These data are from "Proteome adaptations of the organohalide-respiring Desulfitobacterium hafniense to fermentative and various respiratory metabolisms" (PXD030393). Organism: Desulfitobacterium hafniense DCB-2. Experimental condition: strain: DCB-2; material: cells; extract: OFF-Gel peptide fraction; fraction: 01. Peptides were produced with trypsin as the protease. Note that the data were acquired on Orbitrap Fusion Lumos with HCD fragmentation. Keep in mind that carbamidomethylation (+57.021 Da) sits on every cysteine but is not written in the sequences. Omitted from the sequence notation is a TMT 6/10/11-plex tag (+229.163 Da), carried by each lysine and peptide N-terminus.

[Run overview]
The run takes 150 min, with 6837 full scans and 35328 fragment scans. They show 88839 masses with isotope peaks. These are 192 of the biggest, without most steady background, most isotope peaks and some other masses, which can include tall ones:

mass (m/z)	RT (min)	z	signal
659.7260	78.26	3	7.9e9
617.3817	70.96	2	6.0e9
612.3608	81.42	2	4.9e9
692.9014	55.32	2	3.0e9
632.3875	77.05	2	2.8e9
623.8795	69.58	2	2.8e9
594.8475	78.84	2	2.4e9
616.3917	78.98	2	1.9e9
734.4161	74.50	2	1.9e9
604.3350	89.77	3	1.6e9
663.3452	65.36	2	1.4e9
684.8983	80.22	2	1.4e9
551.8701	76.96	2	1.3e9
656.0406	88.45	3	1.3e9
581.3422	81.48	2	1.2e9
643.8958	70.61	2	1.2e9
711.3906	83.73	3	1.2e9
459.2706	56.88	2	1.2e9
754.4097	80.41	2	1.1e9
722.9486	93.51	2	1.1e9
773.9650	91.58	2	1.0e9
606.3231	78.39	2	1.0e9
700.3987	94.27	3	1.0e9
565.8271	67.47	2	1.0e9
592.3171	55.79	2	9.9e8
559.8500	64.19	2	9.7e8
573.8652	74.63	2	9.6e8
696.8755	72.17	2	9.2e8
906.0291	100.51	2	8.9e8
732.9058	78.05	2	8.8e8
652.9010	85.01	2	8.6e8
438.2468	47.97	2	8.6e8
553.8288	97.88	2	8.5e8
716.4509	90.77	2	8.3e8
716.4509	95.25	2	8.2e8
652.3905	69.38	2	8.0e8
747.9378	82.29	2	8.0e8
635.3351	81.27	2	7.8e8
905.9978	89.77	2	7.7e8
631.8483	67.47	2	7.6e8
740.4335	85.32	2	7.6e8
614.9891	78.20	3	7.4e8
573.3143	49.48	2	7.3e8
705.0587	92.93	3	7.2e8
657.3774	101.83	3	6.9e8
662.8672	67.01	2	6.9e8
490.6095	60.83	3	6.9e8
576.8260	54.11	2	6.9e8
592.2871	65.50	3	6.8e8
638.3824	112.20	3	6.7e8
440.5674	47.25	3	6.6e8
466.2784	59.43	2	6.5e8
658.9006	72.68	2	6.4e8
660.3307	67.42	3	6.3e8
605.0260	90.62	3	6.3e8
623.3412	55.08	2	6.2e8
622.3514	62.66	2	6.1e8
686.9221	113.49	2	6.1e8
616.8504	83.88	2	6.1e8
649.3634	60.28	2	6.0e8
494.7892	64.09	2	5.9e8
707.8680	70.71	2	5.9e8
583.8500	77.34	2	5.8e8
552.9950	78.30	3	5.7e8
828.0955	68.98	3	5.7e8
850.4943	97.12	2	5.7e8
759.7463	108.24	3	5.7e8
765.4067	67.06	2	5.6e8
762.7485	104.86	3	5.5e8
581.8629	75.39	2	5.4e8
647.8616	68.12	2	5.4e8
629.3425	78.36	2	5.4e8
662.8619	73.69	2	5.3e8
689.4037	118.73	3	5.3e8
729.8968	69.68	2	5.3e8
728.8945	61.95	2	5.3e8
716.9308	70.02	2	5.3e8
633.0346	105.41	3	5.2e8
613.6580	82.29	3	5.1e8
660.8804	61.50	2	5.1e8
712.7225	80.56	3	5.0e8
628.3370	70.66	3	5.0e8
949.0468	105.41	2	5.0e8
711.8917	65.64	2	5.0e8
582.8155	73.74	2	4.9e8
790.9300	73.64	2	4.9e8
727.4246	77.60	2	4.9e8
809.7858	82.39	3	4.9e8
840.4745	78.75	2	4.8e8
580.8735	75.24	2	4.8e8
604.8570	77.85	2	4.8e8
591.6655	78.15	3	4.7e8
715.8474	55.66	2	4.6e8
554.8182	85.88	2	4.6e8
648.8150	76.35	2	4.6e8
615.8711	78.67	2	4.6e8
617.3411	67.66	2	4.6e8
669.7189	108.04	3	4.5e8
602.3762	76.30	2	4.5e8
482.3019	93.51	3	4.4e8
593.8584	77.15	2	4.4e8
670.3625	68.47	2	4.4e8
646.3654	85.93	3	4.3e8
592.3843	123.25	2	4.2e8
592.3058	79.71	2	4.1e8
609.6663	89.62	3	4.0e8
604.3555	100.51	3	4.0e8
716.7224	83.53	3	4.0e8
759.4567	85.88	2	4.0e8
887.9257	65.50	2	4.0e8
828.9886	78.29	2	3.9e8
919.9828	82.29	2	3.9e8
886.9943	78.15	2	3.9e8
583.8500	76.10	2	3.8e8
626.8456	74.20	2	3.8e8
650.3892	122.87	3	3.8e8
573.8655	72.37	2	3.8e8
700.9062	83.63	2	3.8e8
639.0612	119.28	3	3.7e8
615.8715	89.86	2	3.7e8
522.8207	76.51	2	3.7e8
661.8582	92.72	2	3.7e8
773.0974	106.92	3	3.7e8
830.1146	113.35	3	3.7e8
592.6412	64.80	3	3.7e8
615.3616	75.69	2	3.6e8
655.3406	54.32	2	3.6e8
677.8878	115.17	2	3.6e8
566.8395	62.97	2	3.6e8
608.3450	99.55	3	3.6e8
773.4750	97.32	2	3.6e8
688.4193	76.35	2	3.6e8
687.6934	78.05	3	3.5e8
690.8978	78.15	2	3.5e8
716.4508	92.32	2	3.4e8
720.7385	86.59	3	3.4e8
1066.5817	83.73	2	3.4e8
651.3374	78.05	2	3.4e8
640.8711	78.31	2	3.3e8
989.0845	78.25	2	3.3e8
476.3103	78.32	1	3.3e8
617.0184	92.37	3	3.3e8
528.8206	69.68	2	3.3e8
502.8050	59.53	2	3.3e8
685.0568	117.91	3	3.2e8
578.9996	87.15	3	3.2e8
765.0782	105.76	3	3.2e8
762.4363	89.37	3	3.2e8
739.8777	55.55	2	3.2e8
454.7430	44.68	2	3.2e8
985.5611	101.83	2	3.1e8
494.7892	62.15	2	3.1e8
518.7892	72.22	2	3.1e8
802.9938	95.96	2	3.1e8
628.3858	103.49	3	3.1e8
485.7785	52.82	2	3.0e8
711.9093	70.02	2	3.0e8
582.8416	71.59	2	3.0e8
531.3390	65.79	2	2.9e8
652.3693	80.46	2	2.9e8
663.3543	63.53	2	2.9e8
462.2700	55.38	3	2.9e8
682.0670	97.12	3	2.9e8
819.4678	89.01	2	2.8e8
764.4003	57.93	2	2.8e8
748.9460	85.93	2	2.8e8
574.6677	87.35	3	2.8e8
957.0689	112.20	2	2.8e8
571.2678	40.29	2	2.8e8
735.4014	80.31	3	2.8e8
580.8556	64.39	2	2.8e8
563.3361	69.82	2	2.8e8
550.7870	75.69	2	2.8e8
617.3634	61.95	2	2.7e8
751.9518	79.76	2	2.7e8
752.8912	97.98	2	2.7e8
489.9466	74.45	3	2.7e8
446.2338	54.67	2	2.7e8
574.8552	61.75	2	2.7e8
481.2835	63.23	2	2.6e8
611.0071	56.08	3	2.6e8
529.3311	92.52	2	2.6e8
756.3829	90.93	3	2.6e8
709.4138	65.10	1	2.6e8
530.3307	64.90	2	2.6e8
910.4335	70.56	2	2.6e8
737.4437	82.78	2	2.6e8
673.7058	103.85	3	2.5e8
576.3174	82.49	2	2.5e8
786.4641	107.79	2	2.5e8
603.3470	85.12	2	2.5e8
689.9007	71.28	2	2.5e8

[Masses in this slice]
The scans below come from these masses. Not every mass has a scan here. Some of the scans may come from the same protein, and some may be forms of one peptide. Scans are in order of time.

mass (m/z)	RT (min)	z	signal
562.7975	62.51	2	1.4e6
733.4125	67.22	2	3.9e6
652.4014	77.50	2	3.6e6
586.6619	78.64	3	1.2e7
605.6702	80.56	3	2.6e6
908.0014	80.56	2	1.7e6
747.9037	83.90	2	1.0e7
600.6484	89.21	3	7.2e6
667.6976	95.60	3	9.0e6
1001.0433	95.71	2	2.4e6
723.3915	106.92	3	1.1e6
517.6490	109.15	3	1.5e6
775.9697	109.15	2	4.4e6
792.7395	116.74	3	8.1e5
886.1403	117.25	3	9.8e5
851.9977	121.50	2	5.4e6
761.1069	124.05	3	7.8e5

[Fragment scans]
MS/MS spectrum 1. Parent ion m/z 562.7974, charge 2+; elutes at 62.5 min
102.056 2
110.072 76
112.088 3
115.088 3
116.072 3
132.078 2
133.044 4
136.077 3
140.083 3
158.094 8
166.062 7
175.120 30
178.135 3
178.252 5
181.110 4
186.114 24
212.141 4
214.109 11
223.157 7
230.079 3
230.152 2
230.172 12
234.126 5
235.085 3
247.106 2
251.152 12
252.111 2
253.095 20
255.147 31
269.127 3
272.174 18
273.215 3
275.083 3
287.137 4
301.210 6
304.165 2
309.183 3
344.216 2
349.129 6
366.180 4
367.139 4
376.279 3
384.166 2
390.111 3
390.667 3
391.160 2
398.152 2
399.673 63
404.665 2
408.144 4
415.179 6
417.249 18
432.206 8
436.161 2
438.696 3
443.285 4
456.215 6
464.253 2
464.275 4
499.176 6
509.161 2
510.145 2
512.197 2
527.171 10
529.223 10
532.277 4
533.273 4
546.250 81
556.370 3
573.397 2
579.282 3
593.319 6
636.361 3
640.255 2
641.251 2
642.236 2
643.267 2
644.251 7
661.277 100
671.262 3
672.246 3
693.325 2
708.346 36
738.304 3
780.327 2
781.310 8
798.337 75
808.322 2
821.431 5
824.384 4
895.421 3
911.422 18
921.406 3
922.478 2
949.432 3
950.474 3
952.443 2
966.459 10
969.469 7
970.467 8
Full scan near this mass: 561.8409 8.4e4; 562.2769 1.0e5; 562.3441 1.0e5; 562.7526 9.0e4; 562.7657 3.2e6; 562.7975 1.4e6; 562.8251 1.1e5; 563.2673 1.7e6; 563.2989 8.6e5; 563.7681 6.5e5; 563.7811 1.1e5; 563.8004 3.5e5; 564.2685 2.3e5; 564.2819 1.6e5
Interpreted peaks: 175.120 -> y1 +R, 304.165 -> y2 +E, 417.249 -> y3 +L, 532.277 -> y4 +D, 824.384 -> y6 +YE, 301.210 -> b1 +A, 464.275 -> b2 +Y, 593.319 -> b3 +E, 708.346 -> b4 +D, 821.431 -> b5 +L, 950.474 -> b6 +E, 158.094 -> y1-17, 287.137 -> y2-17, 273.215 -> a1, 922.478 -> a6, 102.056 -> Imm-E, 112.088 -> Imm-R-17, 136.077 -> Imm-Y, 230.172 -> cleaved tag
Sequences that fit:
1. AYEDLER	90%

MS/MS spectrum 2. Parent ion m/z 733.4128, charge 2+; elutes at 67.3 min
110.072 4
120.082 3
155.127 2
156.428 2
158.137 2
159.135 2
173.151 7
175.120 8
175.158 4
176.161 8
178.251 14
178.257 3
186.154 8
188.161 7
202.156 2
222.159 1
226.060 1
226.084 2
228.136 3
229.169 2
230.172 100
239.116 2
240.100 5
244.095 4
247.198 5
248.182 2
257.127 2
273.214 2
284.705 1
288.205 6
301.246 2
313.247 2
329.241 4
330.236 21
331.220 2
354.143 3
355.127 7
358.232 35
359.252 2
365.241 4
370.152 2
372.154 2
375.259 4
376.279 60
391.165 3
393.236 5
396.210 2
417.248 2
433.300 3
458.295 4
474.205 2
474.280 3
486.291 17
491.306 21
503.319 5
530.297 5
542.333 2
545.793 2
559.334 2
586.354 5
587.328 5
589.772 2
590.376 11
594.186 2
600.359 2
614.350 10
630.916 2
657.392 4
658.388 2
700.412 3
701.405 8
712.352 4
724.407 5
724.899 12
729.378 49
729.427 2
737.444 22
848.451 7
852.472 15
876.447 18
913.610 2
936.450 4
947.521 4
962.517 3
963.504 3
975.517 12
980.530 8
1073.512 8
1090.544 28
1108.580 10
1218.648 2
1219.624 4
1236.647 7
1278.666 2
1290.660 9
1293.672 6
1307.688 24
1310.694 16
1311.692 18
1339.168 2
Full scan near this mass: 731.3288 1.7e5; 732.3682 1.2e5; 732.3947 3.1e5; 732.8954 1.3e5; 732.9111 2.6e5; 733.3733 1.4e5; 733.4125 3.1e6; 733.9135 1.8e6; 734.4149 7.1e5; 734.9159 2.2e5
Interpreted peaks: 376.279 -> y1 +K, 491.306 -> y2 +D, 590.376 -> y3 +V, 737.444 -> y4 +F, 852.472 -> y5 +D, 980.530 -> y6 +Q, 358.232 -> b1 +Q, 486.291 -> b2 +Q, 614.350 -> b3 +Q, 729.378 -> b4 +D, 876.447 -> b5 +F, 975.517 -> b6 +V, 1090.544 -> b7 +D, 359.252 -> y1-17, 474.280 -> y2-17, 962.517 -> y6-18, 963.504 -> y6-17, 545.793 -> y7-18(2+), 712.352 -> b4-17, 1073.512 -> b7-17, 330.236 -> a1, 458.295 -> a2, 586.354 -> a3, 848.451 -> a5, 947.521 -> a6, 724.407 -> p-18(2+), 724.899 -> p-17(2+), 244.095 -> int. QD, 257.127 -> int. QQ, 372.154 -> int. QQD, 391.165 -> int. QDF, 120.082 -> Imm-F, 230.172 -> cleaved tag
Sequences that fit:
1. QQQDFVDK	99%

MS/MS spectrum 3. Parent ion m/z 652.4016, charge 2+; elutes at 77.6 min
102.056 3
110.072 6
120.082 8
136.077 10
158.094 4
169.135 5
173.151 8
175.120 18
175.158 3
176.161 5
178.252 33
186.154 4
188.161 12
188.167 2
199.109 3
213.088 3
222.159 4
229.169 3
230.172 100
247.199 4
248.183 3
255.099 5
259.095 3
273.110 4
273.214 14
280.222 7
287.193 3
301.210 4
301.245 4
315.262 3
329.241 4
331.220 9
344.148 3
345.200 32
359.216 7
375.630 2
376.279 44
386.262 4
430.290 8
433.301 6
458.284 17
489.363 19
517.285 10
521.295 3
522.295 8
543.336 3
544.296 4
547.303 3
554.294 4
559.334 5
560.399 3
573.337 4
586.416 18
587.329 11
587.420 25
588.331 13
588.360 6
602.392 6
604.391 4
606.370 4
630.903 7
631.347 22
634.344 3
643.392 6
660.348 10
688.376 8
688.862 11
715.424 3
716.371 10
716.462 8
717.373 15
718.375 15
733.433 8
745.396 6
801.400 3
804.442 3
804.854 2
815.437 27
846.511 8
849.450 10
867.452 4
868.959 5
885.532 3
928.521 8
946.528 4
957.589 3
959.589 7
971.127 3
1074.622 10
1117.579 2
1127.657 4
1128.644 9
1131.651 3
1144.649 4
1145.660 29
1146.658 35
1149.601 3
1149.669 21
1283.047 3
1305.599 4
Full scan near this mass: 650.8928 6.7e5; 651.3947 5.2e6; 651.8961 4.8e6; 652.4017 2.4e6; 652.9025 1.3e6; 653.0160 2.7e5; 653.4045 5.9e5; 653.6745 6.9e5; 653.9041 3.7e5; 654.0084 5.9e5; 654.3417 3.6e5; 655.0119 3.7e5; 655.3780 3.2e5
Interpreted peaks: 376.279 -> y1 +K, 489.363 -> y2 +L, 846.511 -> y5 +EDL, 345.200 -> b1 +D, 458.284 -> b2 +L, 587.329 -> b3 +E, 815.437 -> b5 +DL, 928.521 -> b6 +L, 430.290 -> a2, 559.334 -> a3, 643.392 -> p-18(2+), 102.056 -> Imm-E, 230.172 -> cleaved tag
Sequences that fit:
1. DLEDLLK	90%

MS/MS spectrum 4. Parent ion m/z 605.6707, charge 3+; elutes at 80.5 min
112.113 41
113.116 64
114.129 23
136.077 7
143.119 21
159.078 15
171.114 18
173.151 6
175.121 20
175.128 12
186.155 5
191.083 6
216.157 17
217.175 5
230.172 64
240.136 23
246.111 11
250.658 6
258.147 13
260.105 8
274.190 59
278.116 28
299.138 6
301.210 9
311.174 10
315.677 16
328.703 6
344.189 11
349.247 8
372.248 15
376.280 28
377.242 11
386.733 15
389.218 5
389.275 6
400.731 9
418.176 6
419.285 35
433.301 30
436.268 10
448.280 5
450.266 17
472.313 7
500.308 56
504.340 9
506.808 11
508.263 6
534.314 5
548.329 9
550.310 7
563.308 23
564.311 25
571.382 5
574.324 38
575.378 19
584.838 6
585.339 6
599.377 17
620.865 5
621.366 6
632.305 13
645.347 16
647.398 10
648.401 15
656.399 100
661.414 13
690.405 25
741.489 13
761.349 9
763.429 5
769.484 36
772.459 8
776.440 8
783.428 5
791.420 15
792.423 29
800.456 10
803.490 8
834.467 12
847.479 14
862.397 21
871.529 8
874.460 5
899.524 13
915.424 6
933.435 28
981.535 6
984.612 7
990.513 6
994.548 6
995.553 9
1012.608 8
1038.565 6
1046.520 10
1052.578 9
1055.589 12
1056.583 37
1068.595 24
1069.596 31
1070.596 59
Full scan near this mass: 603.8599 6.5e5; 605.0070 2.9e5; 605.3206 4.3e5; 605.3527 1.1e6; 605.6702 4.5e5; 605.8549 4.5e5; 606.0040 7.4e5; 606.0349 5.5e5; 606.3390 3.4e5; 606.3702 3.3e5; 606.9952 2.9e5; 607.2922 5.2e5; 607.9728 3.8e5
Interpreted peaks: 175.121 -> y1 +R, 274.190 -> y2 +V, 389.218 -> y3 +D, 632.305 -> y5 +NE, 761.349 -> y6 +E, 862.397 -> y7 +T, 933.435 -> y8 +A, 1046.520 -> y9 +L, 301.210 -> b1 +A, 372.248 -> b2 +A, 500.308 -> b3 +Q, 599.377 -> b4 +V, 656.399 -> b5 +G, 769.484 -> b6 +I, 915.424 -> y8-18, 472.313 -> a3, 571.382 -> a4, 741.489 -> a6, 230.172 -> cleaved tag
Sequences that fit:
1. AAQVGILATENEDVR	99%

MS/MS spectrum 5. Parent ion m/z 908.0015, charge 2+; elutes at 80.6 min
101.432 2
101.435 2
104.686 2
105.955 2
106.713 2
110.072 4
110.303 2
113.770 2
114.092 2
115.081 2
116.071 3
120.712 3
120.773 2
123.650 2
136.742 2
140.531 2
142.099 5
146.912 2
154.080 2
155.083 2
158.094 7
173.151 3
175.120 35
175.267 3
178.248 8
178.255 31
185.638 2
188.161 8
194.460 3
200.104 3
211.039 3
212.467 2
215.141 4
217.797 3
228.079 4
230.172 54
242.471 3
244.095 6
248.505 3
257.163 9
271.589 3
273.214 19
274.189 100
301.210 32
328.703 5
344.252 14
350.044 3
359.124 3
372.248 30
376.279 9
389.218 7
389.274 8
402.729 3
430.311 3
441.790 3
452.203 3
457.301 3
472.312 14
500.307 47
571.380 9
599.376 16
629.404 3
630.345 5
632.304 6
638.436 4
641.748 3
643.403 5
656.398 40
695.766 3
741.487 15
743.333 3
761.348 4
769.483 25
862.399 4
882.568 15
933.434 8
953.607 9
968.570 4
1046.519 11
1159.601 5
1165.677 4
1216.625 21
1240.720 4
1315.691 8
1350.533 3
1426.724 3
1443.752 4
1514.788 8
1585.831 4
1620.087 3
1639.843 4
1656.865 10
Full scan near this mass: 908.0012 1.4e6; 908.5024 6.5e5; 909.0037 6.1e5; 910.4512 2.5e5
Same neutral mass as scan 4, at another charge and at about the same time. The peaks in common include scan 4's y1, y2, y3, y5, y6, y7, y8 and y9.
Interpreted peaks: 175.120 -> y1 +R, 274.189 -> y2 +V, 389.218 -> y3 +D, 632.304 -> y5 +NE, 761.348 -> y6 +E, 862.399 -> y7 +T, 933.434 -> y8 +A, 1046.519 -> y9 +L, 1159.601 -> y10 +I, 1216.625 -> y11 +G, 1315.691 -> y12 +V, 1443.752 -> y13 +Q, 1514.788 -> y14 +A, 301.210 -> b1 +A, 372.248 -> b2 +A, 500.307 -> b3 +Q, 599.376 -> b4 +V, 656.398 -> b5 +G, 769.483 -> b6 +I, 882.568 -> b7 +L, 953.607 -> b8 +A, 158.094 -> y1-17, 257.163 -> y2-17, 743.333 -> y6-18, 1426.724 -> y13-17, 1165.677 -> b10-18, 273.214 -> a1, 344.252 -> a2, 472.312 -> a3, 571.380 -> a4, 741.487 -> a6, 200.104 -> int. AQ, 244.095 -> int. EN, 359.124 -> int. NED, 230.172 -> cleaved tag
Sequences that fit:
1. AAQVGILATENEDVR	99%

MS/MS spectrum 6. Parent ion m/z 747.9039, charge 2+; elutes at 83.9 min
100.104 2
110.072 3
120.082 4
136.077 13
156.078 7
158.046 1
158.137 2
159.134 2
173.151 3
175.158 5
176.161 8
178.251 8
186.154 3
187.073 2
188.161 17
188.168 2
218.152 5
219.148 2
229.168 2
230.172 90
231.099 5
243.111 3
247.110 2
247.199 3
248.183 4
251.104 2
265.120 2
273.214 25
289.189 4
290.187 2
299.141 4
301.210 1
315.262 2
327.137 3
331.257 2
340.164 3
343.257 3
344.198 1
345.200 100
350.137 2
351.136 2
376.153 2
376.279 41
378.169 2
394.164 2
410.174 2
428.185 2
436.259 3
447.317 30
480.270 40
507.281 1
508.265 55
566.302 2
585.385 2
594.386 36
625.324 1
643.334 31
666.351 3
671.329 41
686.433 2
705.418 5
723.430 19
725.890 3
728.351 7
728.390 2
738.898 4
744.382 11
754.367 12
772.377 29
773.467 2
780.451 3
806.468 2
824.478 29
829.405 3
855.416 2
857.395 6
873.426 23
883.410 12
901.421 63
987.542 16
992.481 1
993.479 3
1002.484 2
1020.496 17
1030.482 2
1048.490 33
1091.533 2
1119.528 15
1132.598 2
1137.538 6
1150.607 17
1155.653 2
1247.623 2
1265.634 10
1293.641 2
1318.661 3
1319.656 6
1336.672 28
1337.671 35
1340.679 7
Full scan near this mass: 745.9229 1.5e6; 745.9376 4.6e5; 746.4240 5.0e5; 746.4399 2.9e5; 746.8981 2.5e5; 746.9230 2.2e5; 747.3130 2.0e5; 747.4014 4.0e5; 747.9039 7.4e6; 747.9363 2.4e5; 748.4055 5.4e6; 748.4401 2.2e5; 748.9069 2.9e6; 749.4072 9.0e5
Interpreted peaks: 376.279 -> y1 +K, 447.317 -> y2 +A, 594.386 -> y3 +F, 723.430 -> y4 +E, 824.478 -> y5 +T, 987.542 -> y6 +Y, 1150.607 -> y7 +Y, 345.200 -> b1 +D, 508.265 -> b2 +Y, 671.329 -> b3 +Y, 772.377 -> b4 +T, 901.421 -> b5 +E, 1048.490 -> b6 +F, 1119.528 -> b7 +A, 705.418 -> y4-18, 806.468 -> y5-18, 1132.598 -> y7-18, 754.367 -> b4-18, 883.410 -> b5-18, 1030.482 -> b6-18, 480.270 -> a2, 643.334 -> a3, 744.382 -> a4, 873.426 -> a5, 1020.496 -> a6, 1091.533 -> a7, 738.898 -> p-18(2+), 231.099 -> int. TE, 247.110 -> int. YT-18, 265.120 -> int. YT, 299.141 -> int. YY-28, 327.137 -> int. YY, 376.153 -> int. YTE-18, 378.169 -> int. TEF, 394.164 -> int. YTE, 410.174 -> int. YYT-18, 428.185 -> int. YYT, 120.082 -> Imm-F, 136.077 -> Imm-Y, 230.172 -> cleaved tag
Sequences that fit:
1. DYYTEFAK	99%

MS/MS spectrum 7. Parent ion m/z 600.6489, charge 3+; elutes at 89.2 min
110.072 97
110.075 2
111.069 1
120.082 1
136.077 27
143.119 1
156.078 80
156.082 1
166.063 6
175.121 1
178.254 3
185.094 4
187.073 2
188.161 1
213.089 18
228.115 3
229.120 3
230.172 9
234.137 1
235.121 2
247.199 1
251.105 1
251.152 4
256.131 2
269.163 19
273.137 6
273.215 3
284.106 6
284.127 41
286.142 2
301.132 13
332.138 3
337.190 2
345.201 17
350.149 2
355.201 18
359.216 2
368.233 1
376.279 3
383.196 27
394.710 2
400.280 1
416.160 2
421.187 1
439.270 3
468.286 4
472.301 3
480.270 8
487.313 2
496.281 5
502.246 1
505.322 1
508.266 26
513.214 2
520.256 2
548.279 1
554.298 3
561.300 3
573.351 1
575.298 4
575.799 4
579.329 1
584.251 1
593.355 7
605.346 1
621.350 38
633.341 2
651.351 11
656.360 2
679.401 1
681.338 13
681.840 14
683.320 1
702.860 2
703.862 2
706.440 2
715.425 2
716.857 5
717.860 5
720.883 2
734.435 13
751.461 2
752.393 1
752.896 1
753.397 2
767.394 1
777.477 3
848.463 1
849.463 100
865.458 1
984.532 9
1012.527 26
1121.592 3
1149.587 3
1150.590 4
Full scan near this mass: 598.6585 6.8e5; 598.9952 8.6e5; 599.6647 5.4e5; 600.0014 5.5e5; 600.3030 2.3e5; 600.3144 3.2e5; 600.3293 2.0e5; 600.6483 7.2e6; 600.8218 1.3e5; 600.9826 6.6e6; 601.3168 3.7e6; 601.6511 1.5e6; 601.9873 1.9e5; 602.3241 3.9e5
Interpreted peaks: 156.078 -> y1 +H, 269.163 -> y2 +I, 368.233 -> y3 +V, 439.270 -> y4 +A, 554.298 -> y5 +D, 651.351 -> y6 +P, 394.710 -> y7(2+) +H, 345.201 -> b1 +D, 508.266 -> b2 +Y, 621.350 -> b3 +L, 734.435 -> b4 +I, 849.463 -> b5 +D, 1012.527 -> b6 +Y, 1149.587 -> b7 +H, 575.298 -> b7(2+), 681.338 -> b9(2+) +PD, 716.857 -> b10(2+) +A, 251.152 -> y2-18, 633.341 -> y6-18, 480.270 -> a2, 593.355 -> a3, 706.440 -> a4, 984.532 -> a6, 1121.592 -> a7, 185.094 -> int. PD-28, 187.073 -> int. DA, 213.089 -> int. PD, 229.120 -> int. ID, 235.121 -> int. HP, 273.137 -> int. YH-28, 284.127 -> int. PDA, 286.142 -> int. DAV, 301.132 -> int. YH, 350.149 -> int. HPD, 383.196 -> int. PDAV, 416.160 -> int. DYH, 421.187 -> int. HPDA, 496.281 -> int. PDAVI, 513.214 -> int. DYHP, 110.072 -> Imm-H, 136.077 -> Imm-Y, 230.172 -> cleaved tag, 575.799 -> b7(2+) M+1, 681.840 -> b9(2+) M+1, 1150.590 -> b7 M+1
Sequences that fit:
1. DYLIDYHPDAVIH	99%

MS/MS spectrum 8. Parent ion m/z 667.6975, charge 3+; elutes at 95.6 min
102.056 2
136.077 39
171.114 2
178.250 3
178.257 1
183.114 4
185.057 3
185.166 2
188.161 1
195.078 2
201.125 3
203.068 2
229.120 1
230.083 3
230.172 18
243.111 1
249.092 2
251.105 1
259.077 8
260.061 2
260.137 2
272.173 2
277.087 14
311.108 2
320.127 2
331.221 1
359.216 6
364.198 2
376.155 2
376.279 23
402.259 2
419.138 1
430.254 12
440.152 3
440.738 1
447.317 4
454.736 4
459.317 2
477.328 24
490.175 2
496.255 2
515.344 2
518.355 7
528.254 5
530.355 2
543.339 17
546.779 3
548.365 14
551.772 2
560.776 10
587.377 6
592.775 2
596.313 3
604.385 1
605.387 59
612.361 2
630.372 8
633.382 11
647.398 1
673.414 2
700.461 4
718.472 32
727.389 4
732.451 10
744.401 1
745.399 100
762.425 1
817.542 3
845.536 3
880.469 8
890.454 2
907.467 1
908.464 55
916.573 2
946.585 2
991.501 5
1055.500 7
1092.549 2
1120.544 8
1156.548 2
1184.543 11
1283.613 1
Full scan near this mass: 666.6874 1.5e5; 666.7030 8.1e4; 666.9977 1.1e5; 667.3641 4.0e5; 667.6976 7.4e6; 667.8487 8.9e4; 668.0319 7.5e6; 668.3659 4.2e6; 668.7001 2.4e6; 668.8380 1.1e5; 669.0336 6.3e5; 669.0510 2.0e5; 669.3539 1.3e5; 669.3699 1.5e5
Interpreted peaks: 376.279 -> y1 +K, 477.328 -> y2 +T, 548.365 -> y3 +A, 605.387 -> y4 +G, 718.472 -> y5 +L, 817.542 -> y6 +V, 946.585 -> y7 +E, 359.216 -> b1 +E, 430.254 -> b2 +A, 543.339 -> b3 +L, 630.372 -> b4 +S, 745.399 -> b5 +D, 908.464 -> b6 +Y, 1055.500 -> b7 +M(ox), 1184.543 -> b8 +E, 1283.613 -> b9 +V, 459.317 -> y2-18, 530.355 -> y3-18, 587.377 -> y4-18, 700.461 -> y5-18, 612.361 -> b4-18, 727.389 -> b5-18, 890.454 -> b6-18, 991.501 -> b7-64, 1120.544 -> b8-64, 331.221 -> a1, 402.259 -> a2, 515.344 -> a3, 880.469 -> a6, 1156.548 -> a8, 171.114 -> int. LG, 183.114 -> int. LS-18, 185.057 -> int. SD-18, 201.125 -> int. LS, 203.068 -> int. SD, 229.120 -> int. EV, 249.092 -> int. M(ox)E-28, 259.077 -> int. M(ox)E-18, 277.087 -> int. M(ox)E, 311.108 -> int. YM(ox), 376.155 -> int. M(ox)EV, 440.152 -> int. YM(ox)E, 102.056 -> Imm-E, 136.077 -> Imm-Y, 230.172 -> cleaved tag
Sequences that fit:
1. EALSDYM(ox)EVLGATK	99%

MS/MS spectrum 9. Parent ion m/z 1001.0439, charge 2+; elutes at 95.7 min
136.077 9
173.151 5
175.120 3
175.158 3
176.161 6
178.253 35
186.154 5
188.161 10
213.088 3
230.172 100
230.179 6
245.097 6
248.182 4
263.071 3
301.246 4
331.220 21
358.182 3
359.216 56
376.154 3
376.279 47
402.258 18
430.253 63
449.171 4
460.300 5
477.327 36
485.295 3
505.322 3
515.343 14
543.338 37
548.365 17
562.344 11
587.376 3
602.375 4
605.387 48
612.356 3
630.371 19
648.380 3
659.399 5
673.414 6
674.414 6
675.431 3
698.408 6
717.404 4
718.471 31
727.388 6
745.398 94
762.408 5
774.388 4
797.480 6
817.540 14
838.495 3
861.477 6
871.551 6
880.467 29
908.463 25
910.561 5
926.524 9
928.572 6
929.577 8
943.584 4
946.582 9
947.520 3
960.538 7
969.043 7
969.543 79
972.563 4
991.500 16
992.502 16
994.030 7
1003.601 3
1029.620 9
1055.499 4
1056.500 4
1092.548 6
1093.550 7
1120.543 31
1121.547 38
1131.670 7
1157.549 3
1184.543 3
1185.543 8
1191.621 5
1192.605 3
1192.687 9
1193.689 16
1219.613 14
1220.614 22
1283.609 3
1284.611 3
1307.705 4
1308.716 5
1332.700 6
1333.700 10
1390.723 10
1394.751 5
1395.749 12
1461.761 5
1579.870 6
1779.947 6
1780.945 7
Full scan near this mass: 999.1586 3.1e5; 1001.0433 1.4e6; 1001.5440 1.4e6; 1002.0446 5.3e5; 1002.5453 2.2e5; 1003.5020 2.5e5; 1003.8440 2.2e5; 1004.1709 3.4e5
Same neutral mass as scan 8, in a different charge state and at about the same time. Recurring here: scan 8's b9, y1, y2, y3, y4, y5, y6 and y7.
Interpreted peaks: 376.279 -> y1 +K, 477.327 -> y2 +T, 548.365 -> y3 +A, 605.387 -> y4 +G, 718.471 -> y5 +L, 817.540 -> y6 +V, 946.582 -> y7 +E, 359.216 -> b1 +E, 430.253 -> b2 +A, 543.338 -> b3 +L, 630.371 -> b4 +S, 745.398 -> b5 +D, 908.463 -> b6 +Y, 1055.499 -> b7 +M(ox), 1184.543 -> b8 +E, 1283.609 -> b9 +V, 460.300 -> y2-17, 587.376 -> y4-18, 928.572 -> y7-18, 1029.620 -> y8-64, 1192.687 -> y9-64, 1394.751 -> y11-64, 612.356 -> b4-18, 727.388 -> b5-18, 991.500 -> b7-64, 1120.543 -> b8-64, 1219.613 -> b9-64, 1332.700 -> b10-64, 331.220 -> a1, 402.258 -> a2, 515.343 -> a3, 602.375 -> a4, 717.404 -> a5, 880.467 -> a6, 969.043 -> p-64(2+), 376.154 -> int. M(ox)EV, 136.077 -> Imm-Y, 230.172 -> cleaved tag, 992.502 -> b7-64 M+1, 1056.500 -> b7 M+1, 1121.547 -> b8-64 M+1, 1284.611 -> b9 M+1
Sequences that fit:
1. EALSDYM(ox)EVLGATK	99%

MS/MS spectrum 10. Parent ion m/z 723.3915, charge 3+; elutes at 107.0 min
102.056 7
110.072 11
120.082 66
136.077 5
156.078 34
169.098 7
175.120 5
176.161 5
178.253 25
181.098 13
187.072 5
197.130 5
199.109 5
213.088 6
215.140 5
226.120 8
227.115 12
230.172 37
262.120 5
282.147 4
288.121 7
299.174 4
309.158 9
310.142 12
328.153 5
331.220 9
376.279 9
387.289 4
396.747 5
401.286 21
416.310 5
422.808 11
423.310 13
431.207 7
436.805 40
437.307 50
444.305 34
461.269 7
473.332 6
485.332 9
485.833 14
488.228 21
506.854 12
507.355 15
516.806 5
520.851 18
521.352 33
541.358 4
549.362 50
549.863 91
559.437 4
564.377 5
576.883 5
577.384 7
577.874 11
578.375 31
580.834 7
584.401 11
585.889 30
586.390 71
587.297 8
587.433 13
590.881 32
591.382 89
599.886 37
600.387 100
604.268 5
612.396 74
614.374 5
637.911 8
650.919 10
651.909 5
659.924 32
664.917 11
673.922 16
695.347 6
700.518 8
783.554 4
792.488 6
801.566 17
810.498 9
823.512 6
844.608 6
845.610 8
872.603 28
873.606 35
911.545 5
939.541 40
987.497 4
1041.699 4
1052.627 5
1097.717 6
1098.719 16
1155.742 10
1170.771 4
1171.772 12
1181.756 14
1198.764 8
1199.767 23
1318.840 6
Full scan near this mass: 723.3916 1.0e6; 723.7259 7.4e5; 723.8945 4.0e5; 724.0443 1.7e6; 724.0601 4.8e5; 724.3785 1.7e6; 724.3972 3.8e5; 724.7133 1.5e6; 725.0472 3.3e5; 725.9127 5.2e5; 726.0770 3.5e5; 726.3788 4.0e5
Interpreted peaks: 156.078 -> y1 +H, 227.115 -> y2 +A, 431.207 -> y4 +GF, 488.228 -> y5 +G, 587.297 -> y6 +V, 987.497 -> y10, 331.220 -> b1 +T, 444.305 -> b2 +L, 541.358 -> b3 +P, 612.396 -> b4 +A, 810.498 -> b6 +PT, 939.541 -> b7 +E, 1052.627 -> b8 +I, 792.488 -> b6-18, 416.310 -> a2, 584.401 -> a4, 911.545 -> a7, 262.120 -> int. GGF, 288.121 -> int. ETG, 310.142 -> int. PTE-18, 328.153 -> int. PTE, 102.056 -> Imm-E, 110.072 -> Imm-H, 120.082 -> Imm-F, 230.172 -> cleaved tag
Sequences that fit:
1. TLPAPTEIETGEIVGGFAH	99%

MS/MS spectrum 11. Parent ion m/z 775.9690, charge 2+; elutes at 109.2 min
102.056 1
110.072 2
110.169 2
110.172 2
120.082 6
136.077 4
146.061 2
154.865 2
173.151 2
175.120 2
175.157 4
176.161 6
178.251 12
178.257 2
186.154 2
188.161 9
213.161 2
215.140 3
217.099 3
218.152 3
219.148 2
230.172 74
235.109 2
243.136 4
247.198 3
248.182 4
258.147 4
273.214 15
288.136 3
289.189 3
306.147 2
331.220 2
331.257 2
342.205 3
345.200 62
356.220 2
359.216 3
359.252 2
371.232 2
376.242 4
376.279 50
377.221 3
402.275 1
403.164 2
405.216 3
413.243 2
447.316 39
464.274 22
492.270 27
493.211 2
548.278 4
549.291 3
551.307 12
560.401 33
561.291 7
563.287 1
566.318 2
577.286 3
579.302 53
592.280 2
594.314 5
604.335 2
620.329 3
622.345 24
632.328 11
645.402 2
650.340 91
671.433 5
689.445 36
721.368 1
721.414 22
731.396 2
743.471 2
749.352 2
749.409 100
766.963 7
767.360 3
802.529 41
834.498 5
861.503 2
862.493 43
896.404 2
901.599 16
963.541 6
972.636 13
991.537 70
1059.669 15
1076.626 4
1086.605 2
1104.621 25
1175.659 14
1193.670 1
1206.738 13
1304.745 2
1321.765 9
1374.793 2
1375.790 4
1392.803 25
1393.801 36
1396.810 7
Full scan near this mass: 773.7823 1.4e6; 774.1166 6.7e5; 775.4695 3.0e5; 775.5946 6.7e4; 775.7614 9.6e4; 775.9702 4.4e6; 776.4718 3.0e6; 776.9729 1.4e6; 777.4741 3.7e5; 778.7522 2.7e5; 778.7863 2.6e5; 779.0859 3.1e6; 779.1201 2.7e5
Interpreted peaks: 376.279 -> y1 +K, 447.316 -> y2 +A, 560.401 -> y3 +L, 689.445 -> y4 +E, 802.529 -> y5 +I, 901.599 -> y6 +V, 972.636 -> y7 +A, 1059.669 -> y8 +S, 1206.738 -> y9 +F, 345.200 -> b1 +D, 492.270 -> b2 +F, 579.302 -> b3 +S, 650.340 -> b4 +A, 749.409 -> b5 +V, 862.493 -> b6 +I, 991.537 -> b7 +E, 1104.621 -> b8 +L, 1175.659 -> b9 +A, 359.252 -> y1-17, 671.433 -> y4-18, 561.291 -> b3-18, 632.328 -> b4-18, 731.396 -> b5-18, 1086.605 -> b8-18, 464.274 -> a2, 551.307 -> a3, 622.345 -> a4, 721.414 -> a5, 834.498 -> a6, 963.541 -> a7, 1076.626 -> a8, 766.963 -> p-18(2+), 213.161 -> int. VI, 215.140 -> int. IE-28, 217.099 -> int. FS-18, 235.109 -> int. FS, 243.136 -> int. IE, 258.147 -> int. SAV, 288.136 -> int. FSA-18, 306.147 -> int. FSA, 342.205 -> int. VIE, 356.220 -> int. IEL, 371.232 -> int. SAVI, 405.216 -> int. FSAV, 413.243 -> int. AVIE, 102.056 -> Imm-E, 120.082 -> Imm-F, 230.172 -> cleaved tag
Sequences that fit:
1. DFSAVIELAK	99%

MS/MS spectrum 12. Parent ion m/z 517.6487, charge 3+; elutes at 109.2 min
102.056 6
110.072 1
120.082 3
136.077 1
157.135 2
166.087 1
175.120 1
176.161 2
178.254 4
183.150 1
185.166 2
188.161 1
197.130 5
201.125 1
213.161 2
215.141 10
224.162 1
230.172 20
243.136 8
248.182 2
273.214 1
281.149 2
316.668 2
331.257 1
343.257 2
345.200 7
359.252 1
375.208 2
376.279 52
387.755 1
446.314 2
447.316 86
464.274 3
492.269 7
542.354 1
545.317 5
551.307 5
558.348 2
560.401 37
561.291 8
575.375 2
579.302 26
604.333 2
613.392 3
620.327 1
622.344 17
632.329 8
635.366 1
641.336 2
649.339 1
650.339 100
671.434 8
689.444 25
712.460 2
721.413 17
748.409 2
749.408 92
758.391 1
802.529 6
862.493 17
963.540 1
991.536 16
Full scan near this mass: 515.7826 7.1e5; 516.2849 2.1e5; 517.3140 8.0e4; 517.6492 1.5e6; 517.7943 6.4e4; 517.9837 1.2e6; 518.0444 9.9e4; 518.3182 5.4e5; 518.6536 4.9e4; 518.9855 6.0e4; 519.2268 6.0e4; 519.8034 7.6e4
The same neutral mass as scan 11, at another charge and at about the same time. Shared peaks include scan 11's b5, b6, b7, y1, y2, y3, y4 and y5.
Interpreted peaks: 376.279 -> y1 +K, 447.316 -> y2 +A, 224.162 -> y2(2+), 560.401 -> y3 +L, 689.444 -> y4 +E, 802.529 -> y5 +I, 345.200 -> b1 +D, 492.269 -> b2 +F, 579.302 -> b3 +S, 650.339 -> b4 +A, 749.408 -> b5 +V, 862.493 -> b6 +I, 991.536 -> b7 +E, 359.252 -> y1-17, 671.434 -> y4-18, 561.291 -> b3-18, 632.329 -> b4-18, 464.274 -> a2, 551.307 -> a3, 622.344 -> a4, 721.413 -> a5, 963.540 -> a7, 185.166 -> int. VI-28, 213.161 -> int. VI, 215.141 -> int. IE-28, 243.136 -> int. IE, 102.056 -> Imm-E, 120.082 -> Imm-F, 230.172 -> cleaved tag
Sequences that fit:
1. DFSAVIELAK	99%

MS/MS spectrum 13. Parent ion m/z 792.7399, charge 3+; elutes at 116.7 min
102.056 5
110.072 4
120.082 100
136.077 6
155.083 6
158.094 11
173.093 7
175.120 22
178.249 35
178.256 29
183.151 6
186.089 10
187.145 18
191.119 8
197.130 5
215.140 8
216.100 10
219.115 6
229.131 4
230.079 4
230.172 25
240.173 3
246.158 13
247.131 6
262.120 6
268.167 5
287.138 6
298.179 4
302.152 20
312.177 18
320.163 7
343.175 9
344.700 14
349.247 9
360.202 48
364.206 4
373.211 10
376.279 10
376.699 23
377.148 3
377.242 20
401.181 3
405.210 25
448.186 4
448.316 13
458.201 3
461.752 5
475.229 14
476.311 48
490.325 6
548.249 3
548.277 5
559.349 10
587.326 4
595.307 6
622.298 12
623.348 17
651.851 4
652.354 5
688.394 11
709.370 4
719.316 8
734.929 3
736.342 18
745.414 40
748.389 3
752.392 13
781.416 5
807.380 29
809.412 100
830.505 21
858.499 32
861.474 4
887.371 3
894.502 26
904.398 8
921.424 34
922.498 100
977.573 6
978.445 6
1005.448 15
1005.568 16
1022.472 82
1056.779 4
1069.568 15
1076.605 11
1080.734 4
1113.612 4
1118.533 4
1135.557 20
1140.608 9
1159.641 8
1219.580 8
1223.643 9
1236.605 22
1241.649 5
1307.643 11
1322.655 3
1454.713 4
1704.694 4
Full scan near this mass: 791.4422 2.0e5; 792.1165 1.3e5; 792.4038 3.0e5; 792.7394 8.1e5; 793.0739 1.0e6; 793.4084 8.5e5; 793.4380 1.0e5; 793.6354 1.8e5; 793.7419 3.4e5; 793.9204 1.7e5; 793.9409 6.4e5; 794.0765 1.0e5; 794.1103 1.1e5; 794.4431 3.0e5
Interpreted peaks: 175.120 -> y1 +R, 246.158 -> y2 +A, 360.202 -> y3 +N, 475.229 -> y4 +D, 622.298 -> y5 +F, 736.342 -> y6 +N, 807.380 -> y7 +A, 921.424 -> y8 +N, 1022.472 -> y9 +T, 1135.557 -> y10 +I, 1236.605 -> y11 +T, 1307.643 -> y12 +A, 1454.713 -> y13 +F, 377.242 -> b1 +F, 476.311 -> b2 +V, 623.348 -> b3 +M(ox), 752.392 -> b4 +E, 809.412 -> b5 +G, 922.498 -> b6 +L, 1069.568 -> b7 +F, 1140.608 -> b8 +A, 1241.649 -> b9 +T, 158.094 -> y1-17, 229.131 -> y2-17, 343.175 -> y3-17, 458.201 -> y4-17, 719.316 -> y6-17, 904.398 -> y8-17, 1005.448 -> y9-17, 1118.533 -> y10-17, 1219.580 -> y11-17, 559.349 -> b3-64, 688.394 -> b4-64, 745.414 -> b5-64, 858.499 -> b6-64, 1005.568 -> b7-64, 1076.605 -> b8-64, 1223.643 -> b9-18, 349.247 -> a1, 448.316 -> a2, 781.416 -> a5, 894.502 -> a6, 155.083 -> int. AT-18, 173.093 -> int. AT, 186.089 -> int. NA, 187.145 -> int. TI-28, 191.119 -> int. FA-28, 197.130 -> int. TI-18, 215.140 -> int. TI, 216.100 -> int. TN, 219.115 -> int. FA, 230.079 -> int. DN, 262.120 -> int. NF, 287.138 -> int. TNA, 302.152 -> int. FAT-18, 320.163 -> int. FAT, 377.148 -> int. NFD, 401.181 -> int. TNAN, 448.186 -> int. ANFD, 102.056 -> Imm-E, 120.082 -> Imm-F, 230.172 -> cleaved tag
Sequences that fit:
1. FVM(ox)EGLFATITNANFDNAR	99%

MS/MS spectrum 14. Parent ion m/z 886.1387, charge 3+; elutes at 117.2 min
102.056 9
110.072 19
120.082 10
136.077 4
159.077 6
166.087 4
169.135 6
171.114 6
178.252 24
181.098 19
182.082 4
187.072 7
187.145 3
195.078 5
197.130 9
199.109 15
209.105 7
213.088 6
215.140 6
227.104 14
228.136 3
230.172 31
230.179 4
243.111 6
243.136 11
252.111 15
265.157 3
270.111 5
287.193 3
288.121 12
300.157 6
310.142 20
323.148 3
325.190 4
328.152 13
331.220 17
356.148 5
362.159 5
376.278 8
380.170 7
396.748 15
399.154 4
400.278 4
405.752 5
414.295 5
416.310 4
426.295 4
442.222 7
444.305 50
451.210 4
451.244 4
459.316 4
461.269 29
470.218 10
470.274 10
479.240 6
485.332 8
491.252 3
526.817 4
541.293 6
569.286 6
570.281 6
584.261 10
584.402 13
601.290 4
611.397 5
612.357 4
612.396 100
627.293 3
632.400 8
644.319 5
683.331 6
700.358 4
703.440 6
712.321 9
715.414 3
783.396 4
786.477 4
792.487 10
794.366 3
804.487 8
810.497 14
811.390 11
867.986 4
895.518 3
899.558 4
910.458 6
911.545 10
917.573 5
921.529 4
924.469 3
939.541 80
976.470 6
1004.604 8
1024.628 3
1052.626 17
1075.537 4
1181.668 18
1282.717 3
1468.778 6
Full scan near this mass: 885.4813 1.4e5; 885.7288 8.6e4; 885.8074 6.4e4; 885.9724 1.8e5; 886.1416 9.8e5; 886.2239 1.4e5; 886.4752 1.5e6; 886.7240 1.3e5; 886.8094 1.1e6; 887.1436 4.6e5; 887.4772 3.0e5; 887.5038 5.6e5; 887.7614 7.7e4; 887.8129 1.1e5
Relative to scan 10, this peptide measures about 488.24 Da heavier. Recurring here: that scan's b1, b2, b4, b6, b7 and b8. Shifted by that mass: that scan's y1 to 644.319 (y5 here), y5 to 976.470 (y9 here), y6 to 1075.537 (y10 here).
Interpreted peaks: 166.087 -> y1 +F, 265.157 -> y2 +V, 644.319 -> y5 +HNQ, 976.470 -> y9, 1075.537 -> y10 +V, 331.220 -> b1 +T, 444.305 -> b2 +L, 612.396 -> b4 +PA, 810.497 -> b6 +PT, 939.541 -> b7 +E, 1052.626 -> b8 +I, 1181.668 -> b9 +E, 1282.717 -> b10 +T, 1468.778 -> b12 +GE, 627.293 -> y5-17, 426.295 -> b2-18, 792.487 -> b6-18, 921.529 -> b7-18, 416.310 -> a2, 584.402 -> a4, 911.545 -> a7, 1024.628 -> a8, 270.111 -> int. ETG-18, 288.121 -> int. ETG, 300.157 -> int. GEI, 310.142 -> int. PTE-18, 323.148 -> int. AHN, 328.152 -> int. PTE, 380.170 -> int. HNQ, 451.210 -> int. AHNQ, 470.218 -> int. FAHN, 479.240 -> int. HNQV, 570.281 -> int. PTEIE, 102.056 -> Imm-E, 110.072 -> Imm-H, 120.082 -> Imm-F, 230.172 -> cleaved tag
Sequences that fit:
1. TLPAPTEIETGEIVGGFAHNQVF	99%

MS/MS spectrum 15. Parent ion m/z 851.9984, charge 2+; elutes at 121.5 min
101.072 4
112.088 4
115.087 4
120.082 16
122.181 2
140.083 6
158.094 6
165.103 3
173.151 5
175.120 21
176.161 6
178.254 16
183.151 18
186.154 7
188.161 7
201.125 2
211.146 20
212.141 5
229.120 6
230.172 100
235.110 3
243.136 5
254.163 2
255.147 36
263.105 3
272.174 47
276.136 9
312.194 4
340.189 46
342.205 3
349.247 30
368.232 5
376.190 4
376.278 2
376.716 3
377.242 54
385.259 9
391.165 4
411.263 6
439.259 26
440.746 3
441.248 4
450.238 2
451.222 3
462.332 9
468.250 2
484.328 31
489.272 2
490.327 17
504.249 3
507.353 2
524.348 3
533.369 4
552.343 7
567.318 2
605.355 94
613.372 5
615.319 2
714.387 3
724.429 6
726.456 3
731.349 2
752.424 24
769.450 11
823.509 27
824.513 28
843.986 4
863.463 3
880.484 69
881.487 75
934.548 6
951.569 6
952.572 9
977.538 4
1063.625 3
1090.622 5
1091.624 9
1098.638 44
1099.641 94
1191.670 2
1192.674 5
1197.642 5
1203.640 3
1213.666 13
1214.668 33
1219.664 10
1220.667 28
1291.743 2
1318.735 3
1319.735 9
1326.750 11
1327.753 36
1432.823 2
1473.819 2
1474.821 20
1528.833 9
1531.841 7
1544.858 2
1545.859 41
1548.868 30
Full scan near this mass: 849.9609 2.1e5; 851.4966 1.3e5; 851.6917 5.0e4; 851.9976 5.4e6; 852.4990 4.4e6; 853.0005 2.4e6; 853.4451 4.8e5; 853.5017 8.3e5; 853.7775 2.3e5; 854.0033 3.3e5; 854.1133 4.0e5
Interpreted peaks: 175.120 -> y1 +R, 272.174 -> y2 +P, 385.259 -> y3 +I, 484.328 -> y4 +V, 613.372 -> y5 +E, 726.456 -> y6 +L, 823.509 -> y7 +P, 951.569 -> y8 +Q, 1098.638 -> y9 +F, 1213.666 -> y10 +D, 1326.750 -> y11 +I, 377.242 -> b1 +F, 490.327 -> b2 +I, 605.355 -> b3 +D, 752.424 -> b4 +F, 880.484 -> b5 +Q, 977.538 -> b6 +P, 1090.622 -> b7 +L, 1219.664 -> b8 +E, 1318.735 -> b9 +V, 158.094 -> y1-17, 254.163 -> y2-18, 255.147 -> y2-17, 368.232 -> y3-17, 934.548 -> y8-17, 863.463 -> b5-17, 349.247 -> a1, 462.332 -> a2, 724.429 -> a4, 1191.670 -> a8, 183.151 -> int. PL-28, 201.125 -> int. ID-28, 211.146 -> int. PL, 229.120 -> int. ID, 235.110 -> int. DF-28, 243.136 -> int. LE, 263.105 -> int. DF, 276.136 -> int. FQ, 340.189 -> int. PLE, 342.205 -> int. LEV, 376.190 -> int. IDF, 391.165 -> int. DFQ, 439.259 -> int. PLEV, 468.250 -> int. QPLE, 504.249 -> int. IDFQ, 552.343 -> int. PLEVI, 101.072 -> Imm-Q, 112.088 -> Imm-R-17, 120.082 -> Imm-F, 230.172 -> cleaved tag, 824.513 -> y7 M+1, 881.487 -> b5 M+1
Sequences that fit:
1. FIDFQPLEVIPR	99%

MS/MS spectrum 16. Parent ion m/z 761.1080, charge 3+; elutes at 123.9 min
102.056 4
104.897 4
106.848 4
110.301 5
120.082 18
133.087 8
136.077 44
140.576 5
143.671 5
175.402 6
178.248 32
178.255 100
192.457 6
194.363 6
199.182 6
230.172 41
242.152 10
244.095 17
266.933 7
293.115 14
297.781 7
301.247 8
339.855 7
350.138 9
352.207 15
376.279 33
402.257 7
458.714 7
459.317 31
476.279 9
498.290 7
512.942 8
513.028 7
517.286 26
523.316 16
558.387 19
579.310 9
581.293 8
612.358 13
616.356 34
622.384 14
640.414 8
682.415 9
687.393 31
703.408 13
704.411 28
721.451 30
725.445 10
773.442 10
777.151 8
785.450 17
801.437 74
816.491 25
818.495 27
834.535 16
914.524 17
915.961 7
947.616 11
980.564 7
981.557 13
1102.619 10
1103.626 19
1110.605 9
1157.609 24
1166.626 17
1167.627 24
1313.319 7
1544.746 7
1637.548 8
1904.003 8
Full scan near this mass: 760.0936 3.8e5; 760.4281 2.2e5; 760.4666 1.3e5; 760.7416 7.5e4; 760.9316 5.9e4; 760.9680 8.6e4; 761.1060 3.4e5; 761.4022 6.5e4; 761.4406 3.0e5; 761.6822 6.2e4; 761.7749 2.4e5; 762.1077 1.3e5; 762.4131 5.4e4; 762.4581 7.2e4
Interpreted peaks: 376.279 -> y1 +K, 523.316 -> y2 +M(ox), 622.384 -> y3 +V, 785.450 -> y4 +Y, 402.257 -> b2 +TA, 517.286 -> b3 +D, 616.356 -> b4 +V, 687.393 -> b5 +A, 801.437 -> b6 +N, 914.524 -> b7 +L, 1157.609 -> b9 +QD, 459.317 -> y2-64, 558.387 -> y3-64, 721.451 -> y4-64, 834.535 -> y5-64, 947.616 -> y6-64, 773.442 -> a6, 136.077 -> Imm-Y, 230.172 -> cleaved tag
Sequences that fit:
1. TADVANLQDLLLYVM(ox)K	99%

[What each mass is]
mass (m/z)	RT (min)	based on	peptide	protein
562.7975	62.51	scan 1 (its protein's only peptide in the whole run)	AYEDLER	Transcriptional regulator, GntR family (B8FSU5) (rests on one peptide)
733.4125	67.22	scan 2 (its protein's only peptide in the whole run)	QQQDFVDK	Transcriptional regulator, PadR-like family (B8FU21) (rests on one peptide)
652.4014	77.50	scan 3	DLEDLLK	hcp
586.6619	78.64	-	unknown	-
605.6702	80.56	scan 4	AAQVGILATENEDVR	hcp
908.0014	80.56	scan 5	AAQVGILATENEDVR	hcp
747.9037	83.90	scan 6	DYYTEFAK	hcp
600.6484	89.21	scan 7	DYLIDYHPDAVIH	dTDP-4-dehydrorhamnose reductase (B8FVR8)
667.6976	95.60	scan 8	EALSDYM(ox)EVLGATK	dTDP-4-dehydrorhamnose reductase (B8FVR8)
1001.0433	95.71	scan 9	EALSDYM(ox)EVLGATK	dTDP-4-dehydrorhamnose reductase (B8FVR8)
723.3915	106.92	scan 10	TLPAPTEIETGEIVGGFAH	hcp
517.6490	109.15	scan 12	DFSAVIELAK	hcp
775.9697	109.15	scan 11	DFSAVIELAK	hcp
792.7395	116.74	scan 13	FVM(ox)EGLFATITNANFDNAR	hcp
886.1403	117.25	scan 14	TLPAPTEIETGEIVGGFAHNQVF	hcp
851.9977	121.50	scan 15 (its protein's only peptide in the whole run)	FIDFQPLEVIPR	Glycosyl transferase group 1 (B8FWK2) (rests on one peptide)
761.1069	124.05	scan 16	TADVANLQDLLLYVM(ox)K	hcp

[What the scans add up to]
- Scans 3, 4, 5, 6, 10, 11, 12, 13, 14 and 16: 8 peptides of Hydroxylamine reductase (hcp, B8FWP2). These scans cover residues 26-41, 63-81, 129-143, 247-253, 347-379 and 411-418 of its 549 residues.
- Scans 7, 8 and 9: 2 peptides of dTDP-4-dehydrorhamnose reductase (Dhaf_4467, B8FVR8). These scans cover residues 45-57 and 270-283 of its 287 residues.